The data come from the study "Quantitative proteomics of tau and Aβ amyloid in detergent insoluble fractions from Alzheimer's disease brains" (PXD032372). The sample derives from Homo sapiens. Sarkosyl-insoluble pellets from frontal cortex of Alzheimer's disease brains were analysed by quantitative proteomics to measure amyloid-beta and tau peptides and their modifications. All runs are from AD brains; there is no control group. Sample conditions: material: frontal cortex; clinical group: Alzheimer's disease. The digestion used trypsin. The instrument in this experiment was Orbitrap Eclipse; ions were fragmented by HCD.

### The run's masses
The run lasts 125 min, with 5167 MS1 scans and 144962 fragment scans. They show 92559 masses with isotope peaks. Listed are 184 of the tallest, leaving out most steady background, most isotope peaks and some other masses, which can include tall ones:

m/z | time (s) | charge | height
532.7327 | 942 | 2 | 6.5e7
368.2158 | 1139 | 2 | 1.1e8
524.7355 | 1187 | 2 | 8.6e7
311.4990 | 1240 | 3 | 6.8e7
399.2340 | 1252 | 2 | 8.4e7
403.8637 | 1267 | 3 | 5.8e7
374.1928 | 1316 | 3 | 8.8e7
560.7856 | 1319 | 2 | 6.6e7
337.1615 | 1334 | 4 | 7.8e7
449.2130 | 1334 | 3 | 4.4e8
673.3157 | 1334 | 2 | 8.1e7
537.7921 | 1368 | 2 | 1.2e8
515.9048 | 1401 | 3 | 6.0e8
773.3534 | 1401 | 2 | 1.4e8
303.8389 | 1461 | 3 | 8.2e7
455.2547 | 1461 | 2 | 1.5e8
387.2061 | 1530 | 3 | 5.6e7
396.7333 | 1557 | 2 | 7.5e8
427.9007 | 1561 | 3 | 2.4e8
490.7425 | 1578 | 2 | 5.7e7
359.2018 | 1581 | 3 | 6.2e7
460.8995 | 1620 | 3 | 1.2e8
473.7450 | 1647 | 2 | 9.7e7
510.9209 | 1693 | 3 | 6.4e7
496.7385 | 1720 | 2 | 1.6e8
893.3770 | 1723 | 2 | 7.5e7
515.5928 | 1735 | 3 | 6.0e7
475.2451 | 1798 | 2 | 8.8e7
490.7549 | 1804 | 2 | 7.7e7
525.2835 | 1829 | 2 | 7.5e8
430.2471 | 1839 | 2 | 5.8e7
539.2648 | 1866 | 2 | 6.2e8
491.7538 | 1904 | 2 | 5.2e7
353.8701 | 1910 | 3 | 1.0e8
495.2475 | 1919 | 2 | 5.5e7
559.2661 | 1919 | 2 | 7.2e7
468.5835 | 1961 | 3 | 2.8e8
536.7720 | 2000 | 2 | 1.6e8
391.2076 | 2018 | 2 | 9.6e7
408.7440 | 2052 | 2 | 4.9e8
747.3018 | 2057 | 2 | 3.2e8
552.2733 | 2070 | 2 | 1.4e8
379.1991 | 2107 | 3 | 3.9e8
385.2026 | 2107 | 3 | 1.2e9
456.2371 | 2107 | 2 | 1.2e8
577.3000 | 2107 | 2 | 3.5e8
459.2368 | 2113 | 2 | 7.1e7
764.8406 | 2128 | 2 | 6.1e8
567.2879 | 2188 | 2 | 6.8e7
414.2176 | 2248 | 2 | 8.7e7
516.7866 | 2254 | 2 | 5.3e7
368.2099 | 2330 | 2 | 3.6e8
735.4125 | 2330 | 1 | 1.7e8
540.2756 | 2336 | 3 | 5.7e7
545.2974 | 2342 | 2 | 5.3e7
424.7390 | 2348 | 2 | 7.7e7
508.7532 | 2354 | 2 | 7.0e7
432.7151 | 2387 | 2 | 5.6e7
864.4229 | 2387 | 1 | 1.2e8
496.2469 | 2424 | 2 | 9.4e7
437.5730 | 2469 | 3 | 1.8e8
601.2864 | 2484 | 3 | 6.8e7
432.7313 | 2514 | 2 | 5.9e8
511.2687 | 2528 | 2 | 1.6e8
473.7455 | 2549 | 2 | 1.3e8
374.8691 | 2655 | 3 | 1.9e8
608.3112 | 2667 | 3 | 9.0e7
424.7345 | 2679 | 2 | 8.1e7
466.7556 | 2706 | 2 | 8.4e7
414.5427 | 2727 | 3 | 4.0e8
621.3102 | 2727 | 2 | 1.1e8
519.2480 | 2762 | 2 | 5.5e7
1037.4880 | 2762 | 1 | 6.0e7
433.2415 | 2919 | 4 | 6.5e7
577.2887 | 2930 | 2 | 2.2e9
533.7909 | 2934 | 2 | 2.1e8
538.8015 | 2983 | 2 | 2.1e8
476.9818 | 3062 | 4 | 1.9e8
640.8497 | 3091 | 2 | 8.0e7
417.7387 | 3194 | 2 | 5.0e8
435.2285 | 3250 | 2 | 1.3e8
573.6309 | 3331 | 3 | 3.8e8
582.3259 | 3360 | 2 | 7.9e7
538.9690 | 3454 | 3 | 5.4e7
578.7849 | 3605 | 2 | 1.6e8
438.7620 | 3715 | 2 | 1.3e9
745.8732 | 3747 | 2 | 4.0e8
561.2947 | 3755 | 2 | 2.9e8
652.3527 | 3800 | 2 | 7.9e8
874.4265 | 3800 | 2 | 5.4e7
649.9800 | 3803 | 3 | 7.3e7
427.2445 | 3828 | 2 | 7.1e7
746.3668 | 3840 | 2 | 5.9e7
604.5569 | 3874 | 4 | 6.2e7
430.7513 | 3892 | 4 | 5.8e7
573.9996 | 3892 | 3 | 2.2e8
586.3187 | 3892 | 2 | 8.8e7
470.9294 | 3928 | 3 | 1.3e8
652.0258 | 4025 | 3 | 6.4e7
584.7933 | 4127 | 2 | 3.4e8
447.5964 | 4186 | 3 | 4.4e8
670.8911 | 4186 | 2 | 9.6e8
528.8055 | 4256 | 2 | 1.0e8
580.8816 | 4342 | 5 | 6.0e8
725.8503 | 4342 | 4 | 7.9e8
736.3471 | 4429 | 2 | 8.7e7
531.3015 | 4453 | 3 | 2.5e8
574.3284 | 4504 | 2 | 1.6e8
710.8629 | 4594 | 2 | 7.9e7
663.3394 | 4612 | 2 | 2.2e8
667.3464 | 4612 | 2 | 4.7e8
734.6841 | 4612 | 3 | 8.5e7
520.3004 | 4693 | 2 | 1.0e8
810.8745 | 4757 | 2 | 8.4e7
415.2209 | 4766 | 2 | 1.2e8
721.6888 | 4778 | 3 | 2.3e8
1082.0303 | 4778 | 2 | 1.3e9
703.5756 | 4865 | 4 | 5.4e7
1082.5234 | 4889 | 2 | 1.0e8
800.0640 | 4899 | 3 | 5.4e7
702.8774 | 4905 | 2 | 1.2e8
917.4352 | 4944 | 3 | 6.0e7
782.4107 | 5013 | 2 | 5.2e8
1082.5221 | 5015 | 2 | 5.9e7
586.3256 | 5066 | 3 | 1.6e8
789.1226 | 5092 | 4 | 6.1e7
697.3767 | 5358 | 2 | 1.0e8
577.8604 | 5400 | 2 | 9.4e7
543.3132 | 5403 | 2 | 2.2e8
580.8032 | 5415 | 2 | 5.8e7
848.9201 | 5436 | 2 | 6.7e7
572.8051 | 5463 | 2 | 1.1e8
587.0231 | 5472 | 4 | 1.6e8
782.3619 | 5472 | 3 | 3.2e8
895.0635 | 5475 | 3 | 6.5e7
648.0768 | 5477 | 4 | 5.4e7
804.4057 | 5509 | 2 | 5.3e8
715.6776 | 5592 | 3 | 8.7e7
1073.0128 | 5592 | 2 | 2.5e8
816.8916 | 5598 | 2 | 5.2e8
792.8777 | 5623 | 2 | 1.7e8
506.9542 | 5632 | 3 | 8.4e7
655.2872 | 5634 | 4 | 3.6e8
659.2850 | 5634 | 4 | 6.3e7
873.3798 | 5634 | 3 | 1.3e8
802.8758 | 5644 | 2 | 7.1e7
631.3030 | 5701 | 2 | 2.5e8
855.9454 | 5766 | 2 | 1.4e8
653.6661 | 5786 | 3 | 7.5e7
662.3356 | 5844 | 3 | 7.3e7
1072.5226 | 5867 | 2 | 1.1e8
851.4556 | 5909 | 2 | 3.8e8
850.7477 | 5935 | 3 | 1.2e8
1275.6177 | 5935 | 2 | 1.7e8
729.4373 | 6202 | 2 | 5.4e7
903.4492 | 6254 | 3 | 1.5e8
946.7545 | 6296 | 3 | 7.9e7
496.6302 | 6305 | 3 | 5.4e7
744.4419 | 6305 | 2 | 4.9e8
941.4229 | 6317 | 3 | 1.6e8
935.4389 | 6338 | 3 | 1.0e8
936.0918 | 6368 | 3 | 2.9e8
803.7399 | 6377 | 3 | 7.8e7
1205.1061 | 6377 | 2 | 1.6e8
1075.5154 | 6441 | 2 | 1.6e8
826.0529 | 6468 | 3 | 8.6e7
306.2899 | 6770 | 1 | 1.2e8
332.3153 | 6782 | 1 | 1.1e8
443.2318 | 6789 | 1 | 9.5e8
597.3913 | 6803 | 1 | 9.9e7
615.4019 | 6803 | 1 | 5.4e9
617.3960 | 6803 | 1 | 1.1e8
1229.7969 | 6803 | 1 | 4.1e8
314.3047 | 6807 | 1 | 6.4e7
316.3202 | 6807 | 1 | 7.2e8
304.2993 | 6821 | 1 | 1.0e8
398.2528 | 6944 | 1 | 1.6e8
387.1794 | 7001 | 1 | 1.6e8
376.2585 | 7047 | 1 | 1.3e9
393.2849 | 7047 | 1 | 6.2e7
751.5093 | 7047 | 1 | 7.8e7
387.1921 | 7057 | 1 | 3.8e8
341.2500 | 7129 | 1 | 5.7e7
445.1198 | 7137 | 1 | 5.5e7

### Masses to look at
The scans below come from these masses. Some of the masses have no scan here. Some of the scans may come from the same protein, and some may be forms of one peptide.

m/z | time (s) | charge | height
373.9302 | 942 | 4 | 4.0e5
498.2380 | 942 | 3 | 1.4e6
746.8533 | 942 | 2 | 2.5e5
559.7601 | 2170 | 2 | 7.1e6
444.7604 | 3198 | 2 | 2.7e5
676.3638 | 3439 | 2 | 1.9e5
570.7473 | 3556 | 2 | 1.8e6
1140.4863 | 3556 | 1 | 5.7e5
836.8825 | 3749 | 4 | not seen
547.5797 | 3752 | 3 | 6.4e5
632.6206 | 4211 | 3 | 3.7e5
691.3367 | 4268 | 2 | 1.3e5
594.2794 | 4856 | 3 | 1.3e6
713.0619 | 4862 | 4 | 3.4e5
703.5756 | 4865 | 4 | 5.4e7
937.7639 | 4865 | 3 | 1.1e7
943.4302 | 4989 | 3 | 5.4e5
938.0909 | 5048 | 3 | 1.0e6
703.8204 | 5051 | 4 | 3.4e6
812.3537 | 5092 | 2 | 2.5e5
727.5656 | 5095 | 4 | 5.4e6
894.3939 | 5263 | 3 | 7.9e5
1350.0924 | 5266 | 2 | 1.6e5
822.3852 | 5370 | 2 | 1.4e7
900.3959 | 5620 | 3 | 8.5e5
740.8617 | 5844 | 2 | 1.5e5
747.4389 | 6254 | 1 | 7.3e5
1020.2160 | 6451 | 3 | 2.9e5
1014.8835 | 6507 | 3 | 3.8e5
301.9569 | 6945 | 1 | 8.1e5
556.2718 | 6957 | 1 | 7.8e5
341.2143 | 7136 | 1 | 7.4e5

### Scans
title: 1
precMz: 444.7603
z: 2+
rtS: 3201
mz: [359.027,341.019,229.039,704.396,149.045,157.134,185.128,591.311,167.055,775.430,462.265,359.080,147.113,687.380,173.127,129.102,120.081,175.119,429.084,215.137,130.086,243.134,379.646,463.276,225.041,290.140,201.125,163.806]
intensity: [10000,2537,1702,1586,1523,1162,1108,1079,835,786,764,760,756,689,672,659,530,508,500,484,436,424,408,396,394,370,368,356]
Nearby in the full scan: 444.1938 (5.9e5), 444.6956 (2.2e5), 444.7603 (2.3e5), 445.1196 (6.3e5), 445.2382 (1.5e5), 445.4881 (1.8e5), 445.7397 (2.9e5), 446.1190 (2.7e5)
Identified fragments: {"704.396": "y6", "157.134": "a2", "185.128": "b2", "591.311": "y5", "775.430": "y7", "462.265": "y4", "175.119": "y1"}
Proposed peptide: LALELSSR
Assignment confidence: confident, 99%
Alternatives: -
From: Ankyrin repeat domain-containing protein 13D (ANKRD13D, Q6ZTN6)

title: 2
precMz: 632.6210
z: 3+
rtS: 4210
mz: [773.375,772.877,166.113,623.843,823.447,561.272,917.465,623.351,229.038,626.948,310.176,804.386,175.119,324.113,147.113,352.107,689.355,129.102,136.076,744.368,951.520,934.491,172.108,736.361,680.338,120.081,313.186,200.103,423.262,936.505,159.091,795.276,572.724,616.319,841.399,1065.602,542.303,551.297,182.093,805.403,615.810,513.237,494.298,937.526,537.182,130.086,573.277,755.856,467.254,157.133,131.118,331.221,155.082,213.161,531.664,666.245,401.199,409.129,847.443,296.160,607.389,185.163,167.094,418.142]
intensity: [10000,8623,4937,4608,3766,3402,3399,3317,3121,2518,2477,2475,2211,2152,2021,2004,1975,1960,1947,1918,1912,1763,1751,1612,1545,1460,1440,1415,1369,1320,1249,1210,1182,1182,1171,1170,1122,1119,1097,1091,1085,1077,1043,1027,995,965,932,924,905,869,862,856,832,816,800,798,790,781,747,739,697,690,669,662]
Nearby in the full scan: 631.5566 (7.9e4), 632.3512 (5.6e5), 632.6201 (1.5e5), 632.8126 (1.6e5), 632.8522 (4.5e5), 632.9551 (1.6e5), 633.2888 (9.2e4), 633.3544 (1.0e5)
Identified fragments: {"773.375": "y12^2 13C", "772.877": "y12^2", "166.113": "y2^2", "561.272": "y13^3", "626.948": "prec-NH3^3", "175.119": "y1", "324.113": "a3", "352.107": "b3", "744.368": "y11^2", "680.338": "y10^2", "159.091": "W immonium", "795.276": "b7", "841.399": "y13^2", "542.303": "y4-NH3", "551.297": "y8^2", "615.810": "y9^2", "537.182": "b5", "331.221": "y2", "409.129": "b4"}
Proposed peptide: C(+39.99)AHGQEELNEWLDRR
Assignment confidence: likely, 75%
Alternatives: -
From: Zinc finger CCCH domain-containing protein 7B (ZC3H7B, Q9UGR2), if the peptide is right

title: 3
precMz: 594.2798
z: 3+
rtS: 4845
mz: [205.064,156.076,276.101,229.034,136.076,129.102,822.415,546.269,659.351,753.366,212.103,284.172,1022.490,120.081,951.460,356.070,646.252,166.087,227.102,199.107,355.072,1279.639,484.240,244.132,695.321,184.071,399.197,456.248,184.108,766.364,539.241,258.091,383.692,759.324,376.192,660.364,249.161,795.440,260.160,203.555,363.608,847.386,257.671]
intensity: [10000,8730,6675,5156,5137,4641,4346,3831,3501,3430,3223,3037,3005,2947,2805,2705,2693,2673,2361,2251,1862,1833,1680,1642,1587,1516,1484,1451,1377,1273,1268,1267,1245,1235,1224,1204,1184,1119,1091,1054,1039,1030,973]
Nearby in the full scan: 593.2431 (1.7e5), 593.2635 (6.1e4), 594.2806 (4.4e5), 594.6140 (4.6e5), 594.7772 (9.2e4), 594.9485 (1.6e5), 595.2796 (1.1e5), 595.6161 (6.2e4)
Identified fragments: {"205.064": "b2", "156.076": "y1", "276.101": "b3", "136.076": "Y immonium", "822.415": "y6", "546.269": "y4", "659.351": "y5", "753.366": "y13^2", "212.103": "b3-CH4SO", "284.172": "y2", "1022.490": "y8", "120.081": "F immonium", "951.460": "y7", "646.252": "b7", "227.102": "int PE", "199.107": "int PE-CO", "1279.639": "y11", "484.240": "int PESGL", "244.132": "int DK", "399.197": "y3", "258.091": "b3-H2O", "759.324": "b8"}
Proposed peptide: M(+15.99)GAPESGLAEYLFDKH
Assignment confidence: confident, 99%
Alternatives: -
From: Ferritin heavy chain (FTH1, P02794)

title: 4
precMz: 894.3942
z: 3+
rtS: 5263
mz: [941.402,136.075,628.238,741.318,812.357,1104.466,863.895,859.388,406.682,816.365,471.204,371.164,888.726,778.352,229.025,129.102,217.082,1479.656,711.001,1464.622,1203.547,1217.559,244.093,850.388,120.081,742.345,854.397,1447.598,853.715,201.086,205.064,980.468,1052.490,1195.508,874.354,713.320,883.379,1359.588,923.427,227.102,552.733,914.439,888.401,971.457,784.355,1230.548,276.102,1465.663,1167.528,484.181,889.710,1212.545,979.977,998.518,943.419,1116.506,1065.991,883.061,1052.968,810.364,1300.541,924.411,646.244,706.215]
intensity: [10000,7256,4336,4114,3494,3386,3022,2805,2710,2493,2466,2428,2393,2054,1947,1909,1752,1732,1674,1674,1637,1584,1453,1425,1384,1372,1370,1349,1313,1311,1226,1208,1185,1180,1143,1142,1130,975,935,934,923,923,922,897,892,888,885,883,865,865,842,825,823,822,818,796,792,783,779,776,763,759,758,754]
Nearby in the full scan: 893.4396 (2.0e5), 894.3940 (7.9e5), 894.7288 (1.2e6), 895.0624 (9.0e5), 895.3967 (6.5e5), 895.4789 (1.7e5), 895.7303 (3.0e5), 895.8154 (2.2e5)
Identified fragments: {"941.402": "b10", "136.075": "Y immonium", "628.238": "b7", "741.318": "b8", "812.357": "b9", "1104.466": "b11", "863.895": "b16-H2O^2", "888.726": "prec-NH3^3", "217.082": "y2-H2O", "1479.656": "b14", "1464.622": "y13", "1203.547": "y22^2", "1217.559": "b12", "244.093": "int NE", "120.081": "F immonium", "1447.598": "y13-NH3", "201.086": "int AE", "205.064": "b2", "923.427": "b17^2", "914.439": "b17-H2O^2", "888.401": "prec-H2O^3", "971.457": "b18-NH3^2", "1230.548": "y23-NH3^2", "276.102": "b3", "484.181": "b5", "979.977": "b18^2", "1065.991": "b20^2", "1300.541": "y12-NH3", "706.215": "y7-NH3"}
Proposed peptide: M(+15.99)GAPE(-18.01)SGLAEYLFDKHTLGDSDNES
Assignment confidence: possible, 40%
Alternatives: M(+15.99)GAPES(-18.01)GLAEYLFDKHTLGDSDNES (unlikely, 35%); M(+15.99)GAPESGLAE(-18.01)YLFDKHTLGDSDNES (unlikely, 10%)
From: Ferritin heavy chain (FTH1, P02794)

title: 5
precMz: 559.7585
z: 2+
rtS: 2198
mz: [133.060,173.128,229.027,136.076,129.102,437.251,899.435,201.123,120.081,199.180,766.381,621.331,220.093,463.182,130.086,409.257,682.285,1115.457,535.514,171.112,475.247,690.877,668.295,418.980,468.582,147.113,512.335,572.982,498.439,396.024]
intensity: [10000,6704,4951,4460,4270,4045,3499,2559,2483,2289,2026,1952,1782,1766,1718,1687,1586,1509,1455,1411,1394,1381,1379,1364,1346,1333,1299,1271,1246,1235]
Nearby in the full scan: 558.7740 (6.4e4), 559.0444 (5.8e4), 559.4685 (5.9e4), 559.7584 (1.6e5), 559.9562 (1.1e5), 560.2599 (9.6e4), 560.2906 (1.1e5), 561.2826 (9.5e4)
Identified fragments: -
Proposed peptide: no confident match

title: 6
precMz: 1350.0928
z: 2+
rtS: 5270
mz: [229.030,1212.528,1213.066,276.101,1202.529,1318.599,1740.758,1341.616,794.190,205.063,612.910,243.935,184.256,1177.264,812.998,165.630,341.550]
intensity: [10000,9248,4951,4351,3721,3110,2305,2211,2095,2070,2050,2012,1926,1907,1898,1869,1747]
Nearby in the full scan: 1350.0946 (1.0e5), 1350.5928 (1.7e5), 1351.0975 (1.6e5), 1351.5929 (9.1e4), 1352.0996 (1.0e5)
Relative to scan 3, this peptide measures about 918.35 Da heavier. The peaks in common include that scan's b2 and b3. Moved by the same mass, divided by the ion's charge: scan 3's y2 to 1202.529 (y11 here), y6 to 1740.758 (y15 here), y13^2 to 1212.528 (y22^2 here).
Identified fragments: {"1212.528": "y22^2", "276.101": "b3", "1202.529": "y11", "1740.758": "y15", "205.063": "b2"}
Proposed peptide: M(+15.99)GAPESGLAEYLFDKHTLGDSDNES
Assignment confidence: possible, 60%
Alternatives: -
From: Ferritin heavy chain (FTH1, P02794), if the peptide is right

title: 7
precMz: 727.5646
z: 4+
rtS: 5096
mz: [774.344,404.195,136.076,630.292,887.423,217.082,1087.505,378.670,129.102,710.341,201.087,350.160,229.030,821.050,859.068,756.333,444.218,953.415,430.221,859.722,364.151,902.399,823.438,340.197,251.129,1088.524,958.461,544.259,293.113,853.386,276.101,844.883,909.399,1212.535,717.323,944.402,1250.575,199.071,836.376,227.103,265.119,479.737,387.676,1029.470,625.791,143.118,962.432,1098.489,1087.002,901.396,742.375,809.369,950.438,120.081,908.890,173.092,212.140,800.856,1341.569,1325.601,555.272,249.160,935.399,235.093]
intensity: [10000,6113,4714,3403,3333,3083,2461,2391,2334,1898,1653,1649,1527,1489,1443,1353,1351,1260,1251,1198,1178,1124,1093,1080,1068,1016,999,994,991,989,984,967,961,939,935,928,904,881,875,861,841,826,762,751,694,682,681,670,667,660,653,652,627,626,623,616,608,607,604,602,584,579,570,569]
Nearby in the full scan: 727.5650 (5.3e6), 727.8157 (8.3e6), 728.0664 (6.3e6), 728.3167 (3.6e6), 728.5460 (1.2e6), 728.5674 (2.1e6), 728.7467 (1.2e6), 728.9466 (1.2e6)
Identified fragments: {"774.344": "b8", "404.195": "b4", "136.076": "Y immonium", "630.292": "b6", "887.423": "b9", "217.082": "y2-H2O", "1087.505": "b11", "378.670": "b8-H2O^2", "201.087": "int AE", "350.160": "b7-H2O^2", "756.333": "b8-H2O", "444.218": "b9^2", "364.151": "int AEY", "340.197": "b4-CH4SO", "251.129": "b5^2", "958.461": "b10", "544.259": "b11^2", "293.113": "int EY", "276.101": "int M(+15.99)GA", "717.323": "b7", "1250.575": "b12", "227.103": "int PE", "265.119": "int EY-CO", "479.737": "b10^2", "387.676": "b8^2", "625.791": "b12^2", "120.081": "F immonium", "173.092": "int AE-CO", "212.140": "b2-CH4SO", "235.093": "y2"}
Proposed peptide: KM(+15.99)GAPESGLAEYLFDKHTLGDS(+79.97)DNES
Assignment confidence: possible, 40%
Alternatives: KM(+15.99)GAPESGLAEYLFDKHT(+79.97)LGDSDNES (unlikely, 35%)
From: Ferritin heavy chain (FTH1, P02794), if the peptide is right

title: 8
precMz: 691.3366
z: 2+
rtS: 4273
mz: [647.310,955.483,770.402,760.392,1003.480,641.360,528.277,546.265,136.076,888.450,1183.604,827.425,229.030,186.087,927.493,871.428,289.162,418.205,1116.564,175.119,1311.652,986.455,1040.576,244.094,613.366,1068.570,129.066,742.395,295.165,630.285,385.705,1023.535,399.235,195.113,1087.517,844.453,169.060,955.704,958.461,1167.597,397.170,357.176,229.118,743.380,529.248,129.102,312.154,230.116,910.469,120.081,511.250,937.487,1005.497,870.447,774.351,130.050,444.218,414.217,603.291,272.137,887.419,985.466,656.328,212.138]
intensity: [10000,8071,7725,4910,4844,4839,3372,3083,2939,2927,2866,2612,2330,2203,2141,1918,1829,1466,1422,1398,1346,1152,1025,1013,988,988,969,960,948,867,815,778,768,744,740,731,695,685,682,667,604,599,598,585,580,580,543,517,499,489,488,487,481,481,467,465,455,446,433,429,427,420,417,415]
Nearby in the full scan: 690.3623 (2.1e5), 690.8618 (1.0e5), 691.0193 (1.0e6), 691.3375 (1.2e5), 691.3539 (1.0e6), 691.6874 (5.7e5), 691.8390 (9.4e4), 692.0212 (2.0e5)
Identified fragments: {"136.076": "Y immonium", "295.165": "y2", "630.285": "b6", "1087.517": "b11", "958.461": "b10", "774.351": "b8", "444.218": "b9^2", "887.419": "b9", "212.138": "b2-CH4SO"}
Proposed peptide: KM(+15.99)GAPESGLAEYL
Assignment confidence: possible, 50%
Alternatives: KMGAP(+15.99)ESGLAEYL (unlikely, 5%)
From: Ferritin heavy chain (FTH1, P02794), if the peptide is right

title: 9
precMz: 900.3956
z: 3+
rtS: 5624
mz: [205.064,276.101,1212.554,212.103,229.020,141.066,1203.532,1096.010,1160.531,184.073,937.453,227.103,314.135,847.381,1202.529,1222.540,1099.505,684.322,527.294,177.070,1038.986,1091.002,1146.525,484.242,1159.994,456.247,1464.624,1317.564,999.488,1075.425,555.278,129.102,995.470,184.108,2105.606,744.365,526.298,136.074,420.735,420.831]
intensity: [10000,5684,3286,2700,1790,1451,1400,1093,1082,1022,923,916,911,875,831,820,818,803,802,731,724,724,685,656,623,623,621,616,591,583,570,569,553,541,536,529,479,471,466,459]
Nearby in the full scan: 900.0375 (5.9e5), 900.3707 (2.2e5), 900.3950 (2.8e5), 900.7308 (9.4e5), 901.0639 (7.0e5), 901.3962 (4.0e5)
Against scan 3, the neutral mass is about 918.35 Da heavier. Recurring here: scan 3's b2 and b3. Moved by the same mass, divided by the ion's charge: scan 3's y2 to 1202.529 (y11 here), y3 to 1317.564 (y12 here), y4 to 1464.624 (y13 here), y13^2 to 1212.554 (y22^2 here).
Identified fragments: {"205.064": "b2", "276.101": "b3", "1212.554": "y22^2", "212.103": "b3-CH4SO", "141.066": "b2-CH4SO", "1203.532": "y22-H2O^2", "227.103": "int PE", "314.135": "int PES", "1202.529": "y11", "1099.505": "y20^2", "177.070": "a2", "1091.002": "y20-NH3^2", "484.242": "int PESGL", "1464.624": "y13", "1317.564": "y12", "555.278": "int PESGLA", "136.074": "Y immonium"}
Proposed peptide: M(+15.99)GAPESGLAEYLFDKHTLGDSDNES
Assignment confidence: probable, 90%
Alternatives: -
From: Ferritin heavy chain (FTH1, P02794)

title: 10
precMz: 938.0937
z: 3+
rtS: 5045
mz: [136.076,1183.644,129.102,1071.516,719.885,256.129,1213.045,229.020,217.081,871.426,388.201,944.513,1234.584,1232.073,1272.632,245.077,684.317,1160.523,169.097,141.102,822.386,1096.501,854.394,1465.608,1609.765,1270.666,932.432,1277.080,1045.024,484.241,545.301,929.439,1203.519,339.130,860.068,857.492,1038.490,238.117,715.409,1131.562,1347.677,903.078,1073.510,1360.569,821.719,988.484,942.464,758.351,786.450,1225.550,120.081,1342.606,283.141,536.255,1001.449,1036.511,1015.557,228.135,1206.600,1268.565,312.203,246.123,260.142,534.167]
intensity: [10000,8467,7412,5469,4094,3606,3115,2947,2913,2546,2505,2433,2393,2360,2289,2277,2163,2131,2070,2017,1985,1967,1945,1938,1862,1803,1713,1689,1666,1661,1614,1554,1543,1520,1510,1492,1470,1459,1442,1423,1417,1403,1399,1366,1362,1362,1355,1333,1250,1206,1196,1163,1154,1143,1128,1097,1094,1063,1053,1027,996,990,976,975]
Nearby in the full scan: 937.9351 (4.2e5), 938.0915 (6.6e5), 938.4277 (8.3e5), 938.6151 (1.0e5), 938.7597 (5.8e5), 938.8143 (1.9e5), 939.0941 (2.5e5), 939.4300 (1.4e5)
Identified fragments: {"136.076": "Y immonium", "1071.516": "b11", "1213.045": "y22^2", "217.081": "y2-H2O", "871.426": "b9", "388.201": "b4", "1234.584": "b12", "1232.073": "b23^2", "245.077": "int N(+0.98)E", "169.097": "int AP", "141.102": "int AP-CO", "854.394": "b9-NH3", "1465.608": "y13", "1609.765": "b15", "932.432": "prec-NH3^3", "1277.080": "y24^2", "1045.024": "b19^2", "484.241": "int PESGL", "929.439": "b17-NH3^2", "1203.519": "y11", "1347.677": "b13", "988.484": "b18^2", "942.464": "b10", "758.351": "b8", "120.081": "F immonium", "1342.606": "y25^2", "536.255": "b11^2", "1036.511": "b19-NH3^2", "1268.565": "y24-NH3^2", "260.142": "b2", "534.167": "y5-H2O"}
Proposed peptide: KMGAPESGLAEYLFDKHTLGDSDN(+0.98)ES
Assignment confidence: probable, 95%
Alternatives: -
From: Ferritin heavy chain (FTH1, P02794)

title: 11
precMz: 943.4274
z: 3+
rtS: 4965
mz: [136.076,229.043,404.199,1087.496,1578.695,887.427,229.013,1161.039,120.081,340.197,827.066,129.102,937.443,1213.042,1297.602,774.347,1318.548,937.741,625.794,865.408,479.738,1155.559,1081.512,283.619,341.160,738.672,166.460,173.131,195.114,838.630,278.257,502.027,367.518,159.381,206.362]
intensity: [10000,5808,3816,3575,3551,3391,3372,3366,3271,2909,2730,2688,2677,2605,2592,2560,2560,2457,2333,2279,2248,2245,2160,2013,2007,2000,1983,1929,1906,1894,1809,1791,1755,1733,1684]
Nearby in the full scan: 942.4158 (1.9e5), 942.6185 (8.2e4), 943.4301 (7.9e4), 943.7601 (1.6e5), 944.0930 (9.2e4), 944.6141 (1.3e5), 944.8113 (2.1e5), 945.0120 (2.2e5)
Relative to scan 10, the neutral mass is about 16.00 Da heavier. Recurring here: that scan's y22^2. Shifted by that mass: that scan's b4 to 404.199, b8 to 774.347, b9 to 887.427, b11 to 1087.496.
Identified fragments: {"136.076": "Y immonium", "404.199": "b4", "1087.496": "b11", "1578.695": "y14", "887.427": "b9", "120.081": "F immonium", "340.197": "b4-CH4SO", "937.443": "b17-NH3^2", "1213.042": "y22^2", "1297.602": "b24^2", "774.347": "b8", "1318.548": "y12", "937.741": "prec-NH3^3", "625.794": "b12^2", "479.738": "b10^2"}
Proposed peptide: KM(+15.99)GAPESGLAEYLFDKHTLGDSDN(+0.98)ES
Assignment confidence: likely, 70%
Alternatives: -
From: Ferritin heavy chain (FTH1, P02794), if the peptide is right

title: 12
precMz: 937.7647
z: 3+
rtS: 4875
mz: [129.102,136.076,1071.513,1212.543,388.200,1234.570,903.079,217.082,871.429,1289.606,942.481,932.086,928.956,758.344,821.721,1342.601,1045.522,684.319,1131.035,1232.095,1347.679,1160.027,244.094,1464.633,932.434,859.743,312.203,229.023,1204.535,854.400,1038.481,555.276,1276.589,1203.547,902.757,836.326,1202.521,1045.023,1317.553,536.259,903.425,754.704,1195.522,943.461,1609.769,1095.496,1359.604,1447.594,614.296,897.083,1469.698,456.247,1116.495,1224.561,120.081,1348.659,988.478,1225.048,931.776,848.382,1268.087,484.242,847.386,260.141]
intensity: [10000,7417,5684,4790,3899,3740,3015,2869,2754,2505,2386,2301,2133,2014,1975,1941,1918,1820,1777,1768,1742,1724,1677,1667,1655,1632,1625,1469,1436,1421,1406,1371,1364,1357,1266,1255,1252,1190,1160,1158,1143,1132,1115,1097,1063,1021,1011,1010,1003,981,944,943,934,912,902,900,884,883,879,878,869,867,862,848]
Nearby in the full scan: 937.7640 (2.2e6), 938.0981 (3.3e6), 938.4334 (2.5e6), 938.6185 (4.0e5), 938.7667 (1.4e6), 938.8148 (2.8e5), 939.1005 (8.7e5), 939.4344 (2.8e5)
Relative to scan 10, this peptide measures about 0.99 Da lighter. Shared peaks include scan 10's b11, b11^2, b12, b13, b15, b18^2, b19^2 and b23^2. Shifted by that mass, divided by the ion's charge: that scan's y11 to 1202.521, y13 to 1464.633, y22^2 to 1212.543, y24^2 to 1276.589.
Identified fragments: {"136.076": "Y immonium", "1071.513": "b11", "1212.543": "y22^2", "388.200": "b4", "1234.570": "b12", "217.082": "y2-H2O", "871.429": "b9", "942.481": "b10", "932.086": "prec-NH3^3", "928.956": "b17-H2O^2", "758.344": "b8", "1045.522": "b19^2 13C", "1131.035": "b21^2", "1232.095": "b23^2", "1347.679": "b13", "244.094": "int NE", "1464.633": "y13", "854.400": "b9-NH3", "555.276": "int PESGLA", "1276.589": "y24^2", "1203.547": "y22-H2O^2", "836.326": "y8", "1202.521": "y11", "1045.023": "b19^2", "1317.553": "y12", "536.259": "b11^2", "1609.769": "b15", "1447.594": "y13-NH3", "614.296": "b6", "120.081": "F immonium", "988.478": "b18^2", "931.776": "prec-H2O^3", "1268.087": "y24-NH3^2", "484.242": "int PESGL", "260.141": "b2"}
Proposed peptide: KMGAPESGLAEYLFDKHTLGDSDNES
Assignment confidence: confident, 99%
Alternatives: -
From: Ferritin heavy chain (FTH1, P02794)

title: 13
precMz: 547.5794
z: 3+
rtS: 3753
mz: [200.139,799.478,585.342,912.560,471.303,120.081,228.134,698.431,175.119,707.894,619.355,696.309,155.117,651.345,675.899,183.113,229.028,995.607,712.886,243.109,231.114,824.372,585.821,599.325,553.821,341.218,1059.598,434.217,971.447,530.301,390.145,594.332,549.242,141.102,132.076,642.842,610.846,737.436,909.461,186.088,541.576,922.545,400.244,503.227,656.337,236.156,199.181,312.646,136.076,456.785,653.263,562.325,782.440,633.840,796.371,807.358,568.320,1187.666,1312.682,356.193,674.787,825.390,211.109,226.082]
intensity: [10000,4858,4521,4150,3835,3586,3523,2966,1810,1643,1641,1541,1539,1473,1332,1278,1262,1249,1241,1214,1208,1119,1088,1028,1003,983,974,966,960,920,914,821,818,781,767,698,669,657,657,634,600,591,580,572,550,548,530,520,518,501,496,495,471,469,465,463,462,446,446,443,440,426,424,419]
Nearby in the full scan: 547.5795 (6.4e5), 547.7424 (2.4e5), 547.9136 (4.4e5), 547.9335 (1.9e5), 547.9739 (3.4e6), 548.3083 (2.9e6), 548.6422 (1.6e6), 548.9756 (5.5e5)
Identified fragments: {"120.081": "F immonium", "175.119": "y1", "696.309": "y5", "824.372": "y6", "434.217": "y3", "971.447": "y7", "549.242": "y4", "541.576": "prec-H2O^3", "653.263": "b5-NH3", "807.358": "y6-NH3", "674.787": "y10-NH3^2"}
Proposed peptide: QFQEHFQFDVC(+57.02)R
Assignment confidence: confident, 99%
Alternatives: -
From: Zinc finger CCCH domain-containing protein 7B (ZC3H7B, Q9UGR2)

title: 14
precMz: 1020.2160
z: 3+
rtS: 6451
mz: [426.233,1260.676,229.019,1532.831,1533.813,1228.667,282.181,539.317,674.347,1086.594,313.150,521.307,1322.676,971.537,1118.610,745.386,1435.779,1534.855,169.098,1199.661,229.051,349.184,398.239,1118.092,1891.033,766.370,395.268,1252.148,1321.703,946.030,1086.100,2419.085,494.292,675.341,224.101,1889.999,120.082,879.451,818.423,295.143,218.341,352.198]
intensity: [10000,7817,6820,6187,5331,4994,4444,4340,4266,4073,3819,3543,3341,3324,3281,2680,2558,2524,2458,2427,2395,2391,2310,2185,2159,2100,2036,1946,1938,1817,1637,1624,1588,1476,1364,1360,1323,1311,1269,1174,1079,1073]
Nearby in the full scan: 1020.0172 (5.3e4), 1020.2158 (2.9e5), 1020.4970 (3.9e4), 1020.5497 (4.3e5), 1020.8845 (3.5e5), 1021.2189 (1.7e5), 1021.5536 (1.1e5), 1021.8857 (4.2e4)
Identified fragments: {"426.233": "b5", "1260.676": "y23^2", "1532.831": "y14", "1228.667": "y23-CH4SO^2", "282.181": "int PAL", "539.317": "b6", "674.347": "y6", "1086.594": "y10", "313.150": "b4", "521.307": "b6-H2O", "971.537": "y9", "745.386": "y7", "1435.779": "y13", "169.098": "int PA", "1199.661": "y11", "349.184": "y3", "398.239": "a5", "1118.092": "y20^2", "1252.148": "y23-NH3^2", "1086.100": "y20-CH4SO^2", "224.101": "b3-H2O", "120.082": "F immonium", "295.143": "b4-H2O"}
Proposed peptide: GSPALLPSTPTM(+15.99)PLFPHVLDLLAPLDSSR
Assignment confidence: probable, 90%
Alternatives: -
From: Zinc finger CCCH domain-containing protein 7B (ZC3H7B, Q9UGR2)

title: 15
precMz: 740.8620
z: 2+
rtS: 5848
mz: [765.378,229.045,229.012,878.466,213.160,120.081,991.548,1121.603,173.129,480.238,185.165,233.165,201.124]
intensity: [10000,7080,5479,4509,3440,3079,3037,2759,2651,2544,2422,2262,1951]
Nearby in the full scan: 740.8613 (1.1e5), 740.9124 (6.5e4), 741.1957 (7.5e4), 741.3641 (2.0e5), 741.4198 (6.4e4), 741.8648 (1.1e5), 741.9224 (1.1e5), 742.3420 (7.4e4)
Identified fragments: {"765.378": "y7", "878.466": "y8", "120.081": "F immonium", "991.548": "y9", "480.238": "y4"}
Proposed peptide: DSASELLGLDFGEK
Assignment confidence: probable, 90%
Alternatives: -
From: Ribosomal protein S6 kinase delta-1 (RPS6KC1, Q96S38)

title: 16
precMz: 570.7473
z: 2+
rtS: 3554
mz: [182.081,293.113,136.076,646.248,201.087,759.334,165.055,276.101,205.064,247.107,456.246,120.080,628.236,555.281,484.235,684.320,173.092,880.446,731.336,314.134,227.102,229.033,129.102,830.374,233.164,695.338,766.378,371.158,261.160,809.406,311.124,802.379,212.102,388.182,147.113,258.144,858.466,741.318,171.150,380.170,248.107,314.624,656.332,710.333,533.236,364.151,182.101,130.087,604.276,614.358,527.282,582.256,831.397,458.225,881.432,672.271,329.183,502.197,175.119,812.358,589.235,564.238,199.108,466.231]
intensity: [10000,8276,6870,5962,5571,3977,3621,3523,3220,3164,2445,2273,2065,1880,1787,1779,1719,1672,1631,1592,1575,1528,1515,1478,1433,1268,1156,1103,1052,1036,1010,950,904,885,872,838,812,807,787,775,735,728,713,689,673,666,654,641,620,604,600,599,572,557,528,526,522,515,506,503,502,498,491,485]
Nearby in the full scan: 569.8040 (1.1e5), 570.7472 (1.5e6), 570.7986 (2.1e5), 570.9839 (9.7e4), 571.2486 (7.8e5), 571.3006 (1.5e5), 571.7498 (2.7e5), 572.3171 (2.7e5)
Compared with scan 3, this peptide measures about 640.34 Da lighter. Shared peaks include scan 3's b2, b3, b7 and b8. Shifted by that mass: scan 3's y6 to 182.081 (y1 here), y7 to 311.124 (y2 here).
Identified fragments: {"182.081": "y1", "293.113": "y2-H2O", "136.076": "Y immonium", "646.248": "b7", "201.087": "int AE", "759.334": "b8", "276.101": "b3", "205.064": "b2", "628.236": "b7-H2O", "555.281": "int PESGLA", "173.092": "int AE-CO", "731.336": "a8", "314.134": "int PES", "227.102": "int PE", "830.374": "b9", "695.338": "b8-CH4SO", "766.378": "b9-CH4SO", "371.158": "int PESG", "311.124": "y2", "802.379": "a9", "212.102": "b3-CH4SO", "258.144": "int SGL", "741.318": "b8-H2O", "248.107": "a3", "364.151": "y3-H2O", "582.256": "b7-CH4SO", "329.183": "int SGLA", "502.197": "b5", "812.358": "b9-H2O", "199.108": "int PE-CO"}
Proposed peptide: M(+15.99)GAPESGLAEY
Assignment confidence: confident, 99%
Alternatives: -
From: Ferritin heavy chain (FTH1, P02794)

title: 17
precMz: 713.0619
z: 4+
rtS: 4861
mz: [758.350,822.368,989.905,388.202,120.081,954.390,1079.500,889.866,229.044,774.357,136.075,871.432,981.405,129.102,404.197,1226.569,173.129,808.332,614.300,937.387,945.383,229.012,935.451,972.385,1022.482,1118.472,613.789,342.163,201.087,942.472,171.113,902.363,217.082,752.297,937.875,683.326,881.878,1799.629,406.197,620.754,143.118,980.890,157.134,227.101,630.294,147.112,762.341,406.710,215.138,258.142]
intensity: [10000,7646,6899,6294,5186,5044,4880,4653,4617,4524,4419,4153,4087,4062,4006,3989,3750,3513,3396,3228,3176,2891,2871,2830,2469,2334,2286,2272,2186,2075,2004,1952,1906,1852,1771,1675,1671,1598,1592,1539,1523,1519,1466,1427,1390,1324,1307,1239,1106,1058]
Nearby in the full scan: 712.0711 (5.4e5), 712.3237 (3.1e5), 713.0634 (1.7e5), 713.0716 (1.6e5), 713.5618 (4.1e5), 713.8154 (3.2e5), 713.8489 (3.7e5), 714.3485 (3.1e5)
Identified fragments: {"758.350": "b8", "989.905": "y17^2", "388.202": "b4", "120.081": "F immonium", "954.390": "y16^2", "889.866": "y15^2", "136.075": "Y immonium", "871.432": "b9", "808.332": "y14^2", "614.300": "b6", "937.387": "y9", "945.383": "y16-H2O^2", "1118.472": "y20^2", "342.163": "b7-H2O^2", "201.087": "int AE", "942.472": "b10", "171.113": "int GL", "217.082": "y2-H2O", "683.326": "b7-H2O", "406.197": "int EYL", "143.118": "int GL-CO", "980.890": "y17-H2O^2", "227.101": "int PE", "215.138": "int TL"}
Proposed peptide: KMGAPESGLAEYLFDKHTLGDSDNES with a calcium ion in place of two protons (+37.947 Da) (unlocalised)
Assignment confidence: possible, 40%
Alternatives: -
From: Ferritin heavy chain (FTH1, P02794), if the peptide is right

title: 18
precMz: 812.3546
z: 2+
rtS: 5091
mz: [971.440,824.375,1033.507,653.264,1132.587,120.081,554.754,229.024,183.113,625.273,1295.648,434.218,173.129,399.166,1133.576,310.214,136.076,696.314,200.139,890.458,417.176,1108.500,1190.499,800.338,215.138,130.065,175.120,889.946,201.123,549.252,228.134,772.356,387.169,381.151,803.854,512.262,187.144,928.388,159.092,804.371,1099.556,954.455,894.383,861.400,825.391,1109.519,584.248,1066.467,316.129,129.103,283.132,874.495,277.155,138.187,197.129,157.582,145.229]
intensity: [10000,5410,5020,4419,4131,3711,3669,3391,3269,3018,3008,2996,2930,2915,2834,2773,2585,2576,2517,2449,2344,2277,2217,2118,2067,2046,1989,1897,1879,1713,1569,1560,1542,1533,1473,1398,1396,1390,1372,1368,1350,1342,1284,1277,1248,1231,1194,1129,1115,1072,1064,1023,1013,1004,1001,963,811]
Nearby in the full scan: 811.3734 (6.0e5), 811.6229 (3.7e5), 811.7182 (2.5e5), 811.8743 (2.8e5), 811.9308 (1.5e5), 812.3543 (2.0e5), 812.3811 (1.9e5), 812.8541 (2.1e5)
Compared with scan 13, this peptide measures about 17.02 Da lighter. The peaks in common include that scan's y1, y3, y4, y5, y6 and y7.
Identified fragments: {"971.440": "y7", "824.375": "y6", "653.264": "b5", "120.081": "F immonium", "554.754": "y8^2", "625.273": "a5", "434.218": "y3", "696.314": "y5", "1108.500": "y8", "1190.499": "b9", "800.338": "b6", "175.120": "y1", "549.252": "y4", "387.169": "b3", "928.388": "b7"}
Proposed peptide: (-17.03)-QFQEHFQFDVC(+57.02)R
Assignment confidence: confident, 99%
Alternatives: -
From: Zinc finger CCCH domain-containing protein 7B (ZC3H7B, Q9UGR2)

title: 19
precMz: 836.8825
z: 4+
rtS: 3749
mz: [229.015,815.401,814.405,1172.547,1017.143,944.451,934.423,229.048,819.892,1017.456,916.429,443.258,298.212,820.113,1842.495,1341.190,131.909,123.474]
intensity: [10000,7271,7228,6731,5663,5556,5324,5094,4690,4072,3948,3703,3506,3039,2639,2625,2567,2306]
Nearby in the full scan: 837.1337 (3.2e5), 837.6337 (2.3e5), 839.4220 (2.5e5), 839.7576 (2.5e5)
Identified fragments: -
Proposed peptide: not identified

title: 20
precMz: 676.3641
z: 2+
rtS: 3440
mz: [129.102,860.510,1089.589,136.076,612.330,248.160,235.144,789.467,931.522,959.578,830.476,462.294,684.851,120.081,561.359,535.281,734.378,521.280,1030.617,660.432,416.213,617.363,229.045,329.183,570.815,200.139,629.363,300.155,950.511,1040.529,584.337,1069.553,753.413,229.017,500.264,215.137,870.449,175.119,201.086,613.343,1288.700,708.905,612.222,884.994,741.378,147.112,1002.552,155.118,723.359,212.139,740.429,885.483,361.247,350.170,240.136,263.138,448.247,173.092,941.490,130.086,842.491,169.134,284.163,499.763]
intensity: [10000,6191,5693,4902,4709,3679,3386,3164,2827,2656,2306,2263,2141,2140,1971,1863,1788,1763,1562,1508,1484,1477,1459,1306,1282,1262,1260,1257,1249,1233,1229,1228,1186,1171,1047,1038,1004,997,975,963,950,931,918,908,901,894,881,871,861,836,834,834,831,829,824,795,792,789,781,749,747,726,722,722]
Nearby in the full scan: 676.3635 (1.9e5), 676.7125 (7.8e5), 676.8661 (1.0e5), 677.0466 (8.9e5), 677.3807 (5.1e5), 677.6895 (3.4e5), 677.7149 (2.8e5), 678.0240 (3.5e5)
Identified fragments: {"1089.589": "y10", "136.076": "Y immonium", "235.144": "a2", "931.522": "y8", "830.476": "y7", "617.363": "y5", "175.119": "y1", "1002.552": "y9", "350.170": "b3", "263.138": "b2"}
Proposed peptide: VYSATNVELVTR
Assignment confidence: confident, 99%
Alternatives: -
From: Ankyrin repeat domain-containing protein 13D (ANKRD13D, Q6ZTN6)
Apparently also in the isolation window: KAESPVKEEAVAEVVTITK (3+, m/z 676.71): y1 147.112, b2 200.139, y2 248.160, b3 329.183, y3 361.247, b4 416.213, y4 462.294, y5 561.359, y6 660.432, b7 740.429, y7 789.467, y8 860.510, y9 959.578, y10 1030.617, b10 1069.553, y12 1288.700

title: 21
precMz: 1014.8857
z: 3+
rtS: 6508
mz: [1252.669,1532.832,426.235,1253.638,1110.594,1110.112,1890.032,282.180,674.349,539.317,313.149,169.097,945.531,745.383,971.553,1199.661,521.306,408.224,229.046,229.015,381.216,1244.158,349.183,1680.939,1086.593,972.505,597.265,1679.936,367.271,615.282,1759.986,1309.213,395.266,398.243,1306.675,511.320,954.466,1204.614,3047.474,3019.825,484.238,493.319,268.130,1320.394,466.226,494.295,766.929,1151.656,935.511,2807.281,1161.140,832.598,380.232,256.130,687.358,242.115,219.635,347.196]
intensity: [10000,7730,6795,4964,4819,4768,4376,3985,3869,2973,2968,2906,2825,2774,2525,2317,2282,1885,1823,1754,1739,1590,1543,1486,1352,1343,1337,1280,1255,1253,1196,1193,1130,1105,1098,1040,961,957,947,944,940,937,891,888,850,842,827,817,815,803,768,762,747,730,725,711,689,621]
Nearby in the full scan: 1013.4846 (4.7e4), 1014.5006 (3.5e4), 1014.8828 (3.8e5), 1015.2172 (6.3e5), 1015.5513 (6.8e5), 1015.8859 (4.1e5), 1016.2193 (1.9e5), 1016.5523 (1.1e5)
Compared with scan 14, this peptide measures about 15.99 Da lighter. The peaks in common include scan 14's b6, y3, y6, y7, y9, y10, y11 and y14. Moved by the same mass, divided by the ion's charge: that scan's y20^2 to 1110.112, y23^2 to 1252.669.
Identified fragments: {"1252.669": "y23^2", "1532.832": "y14", "426.235": "b5", "1110.112": "y20^2", "1890.032": "y17", "282.180": "int PAL", "674.349": "y6", "539.317": "b6", "313.149": "b4", "169.097": "int PA", "945.531": "y17^2", "745.383": "y7", "971.553": "y9", "1199.661": "y11", "521.306": "b6-H2O", "408.224": "b5-H2O", "1244.158": "y23-NH3^2", "349.183": "y3", "1680.939": "y15 13C", "1086.593": "y10", "1679.936": "y15", "615.282": "int PSTPTM", "1309.213": "y24^2", "395.266": "int PALL", "398.243": "a5", "484.238": "int PSTPT", "766.929": "y14^2", "256.130": "int SPA", "687.358": "int PTMPLF", "242.115": "b3"}
Proposed peptide: GSPALLPSTPTMPLFPHVLDLLAPLDSSR
Assignment confidence: confident, 99%
Alternatives: -
From: Zinc finger CCCH domain-containing protein 7B (ZC3H7B, Q9UGR2)

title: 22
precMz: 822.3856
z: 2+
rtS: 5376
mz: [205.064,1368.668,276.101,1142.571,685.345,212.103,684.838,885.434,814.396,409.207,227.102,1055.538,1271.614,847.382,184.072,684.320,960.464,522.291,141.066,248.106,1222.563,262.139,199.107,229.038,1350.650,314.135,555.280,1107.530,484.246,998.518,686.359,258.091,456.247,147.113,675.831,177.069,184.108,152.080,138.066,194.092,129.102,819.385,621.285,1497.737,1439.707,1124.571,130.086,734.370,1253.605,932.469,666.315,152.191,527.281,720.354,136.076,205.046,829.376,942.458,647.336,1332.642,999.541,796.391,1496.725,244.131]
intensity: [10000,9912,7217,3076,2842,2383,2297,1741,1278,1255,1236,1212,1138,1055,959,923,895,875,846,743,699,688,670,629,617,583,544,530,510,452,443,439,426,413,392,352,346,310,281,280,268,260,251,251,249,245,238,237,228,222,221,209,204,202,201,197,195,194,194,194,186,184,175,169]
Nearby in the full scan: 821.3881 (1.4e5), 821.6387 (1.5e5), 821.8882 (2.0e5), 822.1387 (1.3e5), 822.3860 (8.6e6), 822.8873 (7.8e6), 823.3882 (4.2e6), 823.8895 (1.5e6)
Against scan 3, the neutral mass is about 137.06 Da lighter. Recurring here: scan 3's b2 and b3. Shifted by that mass: scan 3's y2 to 147.113 (y1 here), y3 to 262.139 (y2 here), y4 to 409.207 (y3 here), y5 to 522.291 (y4 here), y7 to 814.396 (y6 here).
Identified fragments: {"205.064": "b2", "1368.668": "y12", "276.101": "b3", "1142.571": "y10", "685.345": "y12^2 13C", "212.103": "b3-CH4SO", "684.838": "y12^2", "885.434": "y7", "814.396": "y6", "409.207": "y3", "227.102": "int PE", "1055.538": "y9", "1271.614": "y11", "522.291": "y4", "141.066": "b2-CH4SO", "248.106": "a3", "262.139": "y2", "199.107": "int PE-CO", "1350.650": "y12-H2O", "314.135": "int PES", "555.280": "int PESGLA", "998.518": "y8", "258.091": "b3-H2O", "147.113": "y1", "675.831": "y12-H2O^2", "177.069": "a2", "129.102": "y1-H2O", "1497.737": "y14 13C", "1439.707": "y13", "130.086": "y1-NH3", "1253.605": "y11-H2O", "720.354": "y13^2", "136.076": "Y immonium", "796.391": "y6-H2O", "1496.725": "y14", "244.131": "y2-H2O"}
Proposed peptide: M(+15.99)GAPESGLAEYLFDK
Assignment confidence: confident, 99%
Alternatives: -
From: Ferritin heavy chain (FTH1, P02794)

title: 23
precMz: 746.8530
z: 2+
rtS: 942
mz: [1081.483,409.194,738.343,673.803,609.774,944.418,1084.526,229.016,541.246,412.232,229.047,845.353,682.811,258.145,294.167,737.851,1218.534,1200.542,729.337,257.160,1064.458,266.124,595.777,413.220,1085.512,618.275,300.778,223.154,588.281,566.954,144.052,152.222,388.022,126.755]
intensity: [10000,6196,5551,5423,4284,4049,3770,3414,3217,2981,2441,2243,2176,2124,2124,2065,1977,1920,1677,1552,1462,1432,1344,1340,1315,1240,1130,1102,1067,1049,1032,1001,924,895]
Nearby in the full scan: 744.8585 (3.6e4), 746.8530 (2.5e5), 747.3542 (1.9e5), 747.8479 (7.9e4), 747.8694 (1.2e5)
Identified fragments: {"1081.483": "b8", "738.343": "prec-NH3^2", "673.803": "b11^2", "609.774": "b9^2", "541.246": "b8^2", "412.232": "y4", "682.811": "y11^2", "258.145": "y3-NH3", "737.851": "prec-H2O^2", "1218.534": "b9", "1200.542": "b9-H2O", "257.160": "y3-H2O", "1064.458": "b8-NH3", "266.124": "int HAG"}
Proposed peptide: KYWQQM(+15.99)EAHAGK
Assignment confidence: probable, 85%
Alternatives: -
From: Zinc finger CCCH domain-containing protein 7B (ZC3H7B, Q9UGR2)

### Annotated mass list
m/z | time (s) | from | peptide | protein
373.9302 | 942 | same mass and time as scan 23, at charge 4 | KYWQQM(+15.99)EAHAGK | ZC3H7B
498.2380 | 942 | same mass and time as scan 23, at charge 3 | KYWQQM(+15.99)EAHAGK | ZC3H7B
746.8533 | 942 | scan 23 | KYWQQM(+15.99)EAHAGK | ZC3H7B
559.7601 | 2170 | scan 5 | unlabelled | -
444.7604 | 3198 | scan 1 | LALELSSR | ANKRD13D
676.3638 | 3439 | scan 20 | VYSATNVELVTR | ANKRD13D
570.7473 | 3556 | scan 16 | M(+15.99)GAPESGLAEY | FTH1
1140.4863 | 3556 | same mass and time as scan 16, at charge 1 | M(+15.99)GAPESGLAEY | FTH1
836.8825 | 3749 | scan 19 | unlabelled | -
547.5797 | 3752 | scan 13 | QFQEHFQFDVC(+57.02)R | ZC3H7B
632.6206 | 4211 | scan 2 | C(+39.99)AHGQEELNEWLDRR (uncertain) | ZC3H7B, if the peptide is right
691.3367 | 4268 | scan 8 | KM(+15.99)GAPESGLAEYL (only a guess) | FTH1, if the peptide is right
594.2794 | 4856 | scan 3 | M(+15.99)GAPESGLAEYLFDKH | FTH1
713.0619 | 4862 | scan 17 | KMGAPESGLAEYLFDKHTLGDSDNES plus a calcium ion in place of two protons (+37.947 Da), site not determined (only a guess) | FTH1, if the peptide is right
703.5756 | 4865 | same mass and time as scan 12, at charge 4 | KMGAPESGLAEYLFDKHTLGDSDNES | FTH1
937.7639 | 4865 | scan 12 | KMGAPESGLAEYLFDKHTLGDSDNES | FTH1
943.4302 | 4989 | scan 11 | KM(+15.99)GAPESGLAEYLFDKHTLGDSDN(+0.98)ES (uncertain) | FTH1, if the peptide is right
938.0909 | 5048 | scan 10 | KMGAPESGLAEYLFDKHTLGDSDN(+0.98)ES | FTH1
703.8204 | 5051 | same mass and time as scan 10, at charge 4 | KMGAPESGLAEYLFDKHTLGDSDN(+0.98)ES | FTH1
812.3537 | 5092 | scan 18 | (-17.03)-QFQEHFQFDVC(+57.02)R | ZC3H7B
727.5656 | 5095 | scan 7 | KM(+15.99)GAPESGLAEYLFDKHTLGDS(+79.97)DNES (only a guess) | FTH1, if the peptide is right
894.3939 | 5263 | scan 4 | M(+15.99)GAPE(-18.01)SGLAEYLFDKHTLGDSDNES (site uncertain) | FTH1
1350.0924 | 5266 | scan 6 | M(+15.99)GAPESGLAEYLFDKHTLGDSDNES (uncertain) | FTH1, if the peptide is right
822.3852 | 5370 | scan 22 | M(+15.99)GAPESGLAEYLFDK | FTH1
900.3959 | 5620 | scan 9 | M(+15.99)GAPESGLAEYLFDKHTLGDSDNES | FTH1
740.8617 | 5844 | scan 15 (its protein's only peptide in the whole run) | DSASELLGLDFGEK | RPS6KC1 (rests on one peptide)
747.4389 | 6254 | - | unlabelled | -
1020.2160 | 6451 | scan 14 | GSPALLPSTPTM(+15.99)PLFPHVLDLLAPLDSSR | ZC3H7B
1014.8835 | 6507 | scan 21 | GSPALLPSTPTMPLFPHVLDLLAPLDSSR | ZC3H7B
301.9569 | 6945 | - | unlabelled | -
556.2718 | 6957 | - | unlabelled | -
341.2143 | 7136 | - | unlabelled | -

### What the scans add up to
- Scans 1 and 20: 2 peptides of Ankyrin repeat domain-containing protein 13D (ANKRD13D, Q6ZTN6). These scans cover residues 267-278 and 571-578 of its 605 residues.
- Scans 3, 4, 9, 10, 12, 16 and 22: 5 peptides of Ferritin heavy chain (FTH1, P02794). These scans cover residues 158-183 of its 183 residues. Scans 6, 7, 8, 11 and 17 may belong here too.
- Scans 13, 14, 18, 21 and 23: 3 peptides of Zinc finger CCCH domain-containing protein 7B (ZC3H7B, Q9UGR2). These scans cover residues 216-244, 607-618 and 662-673 of its 977 residues. Scan 2 may belong here too.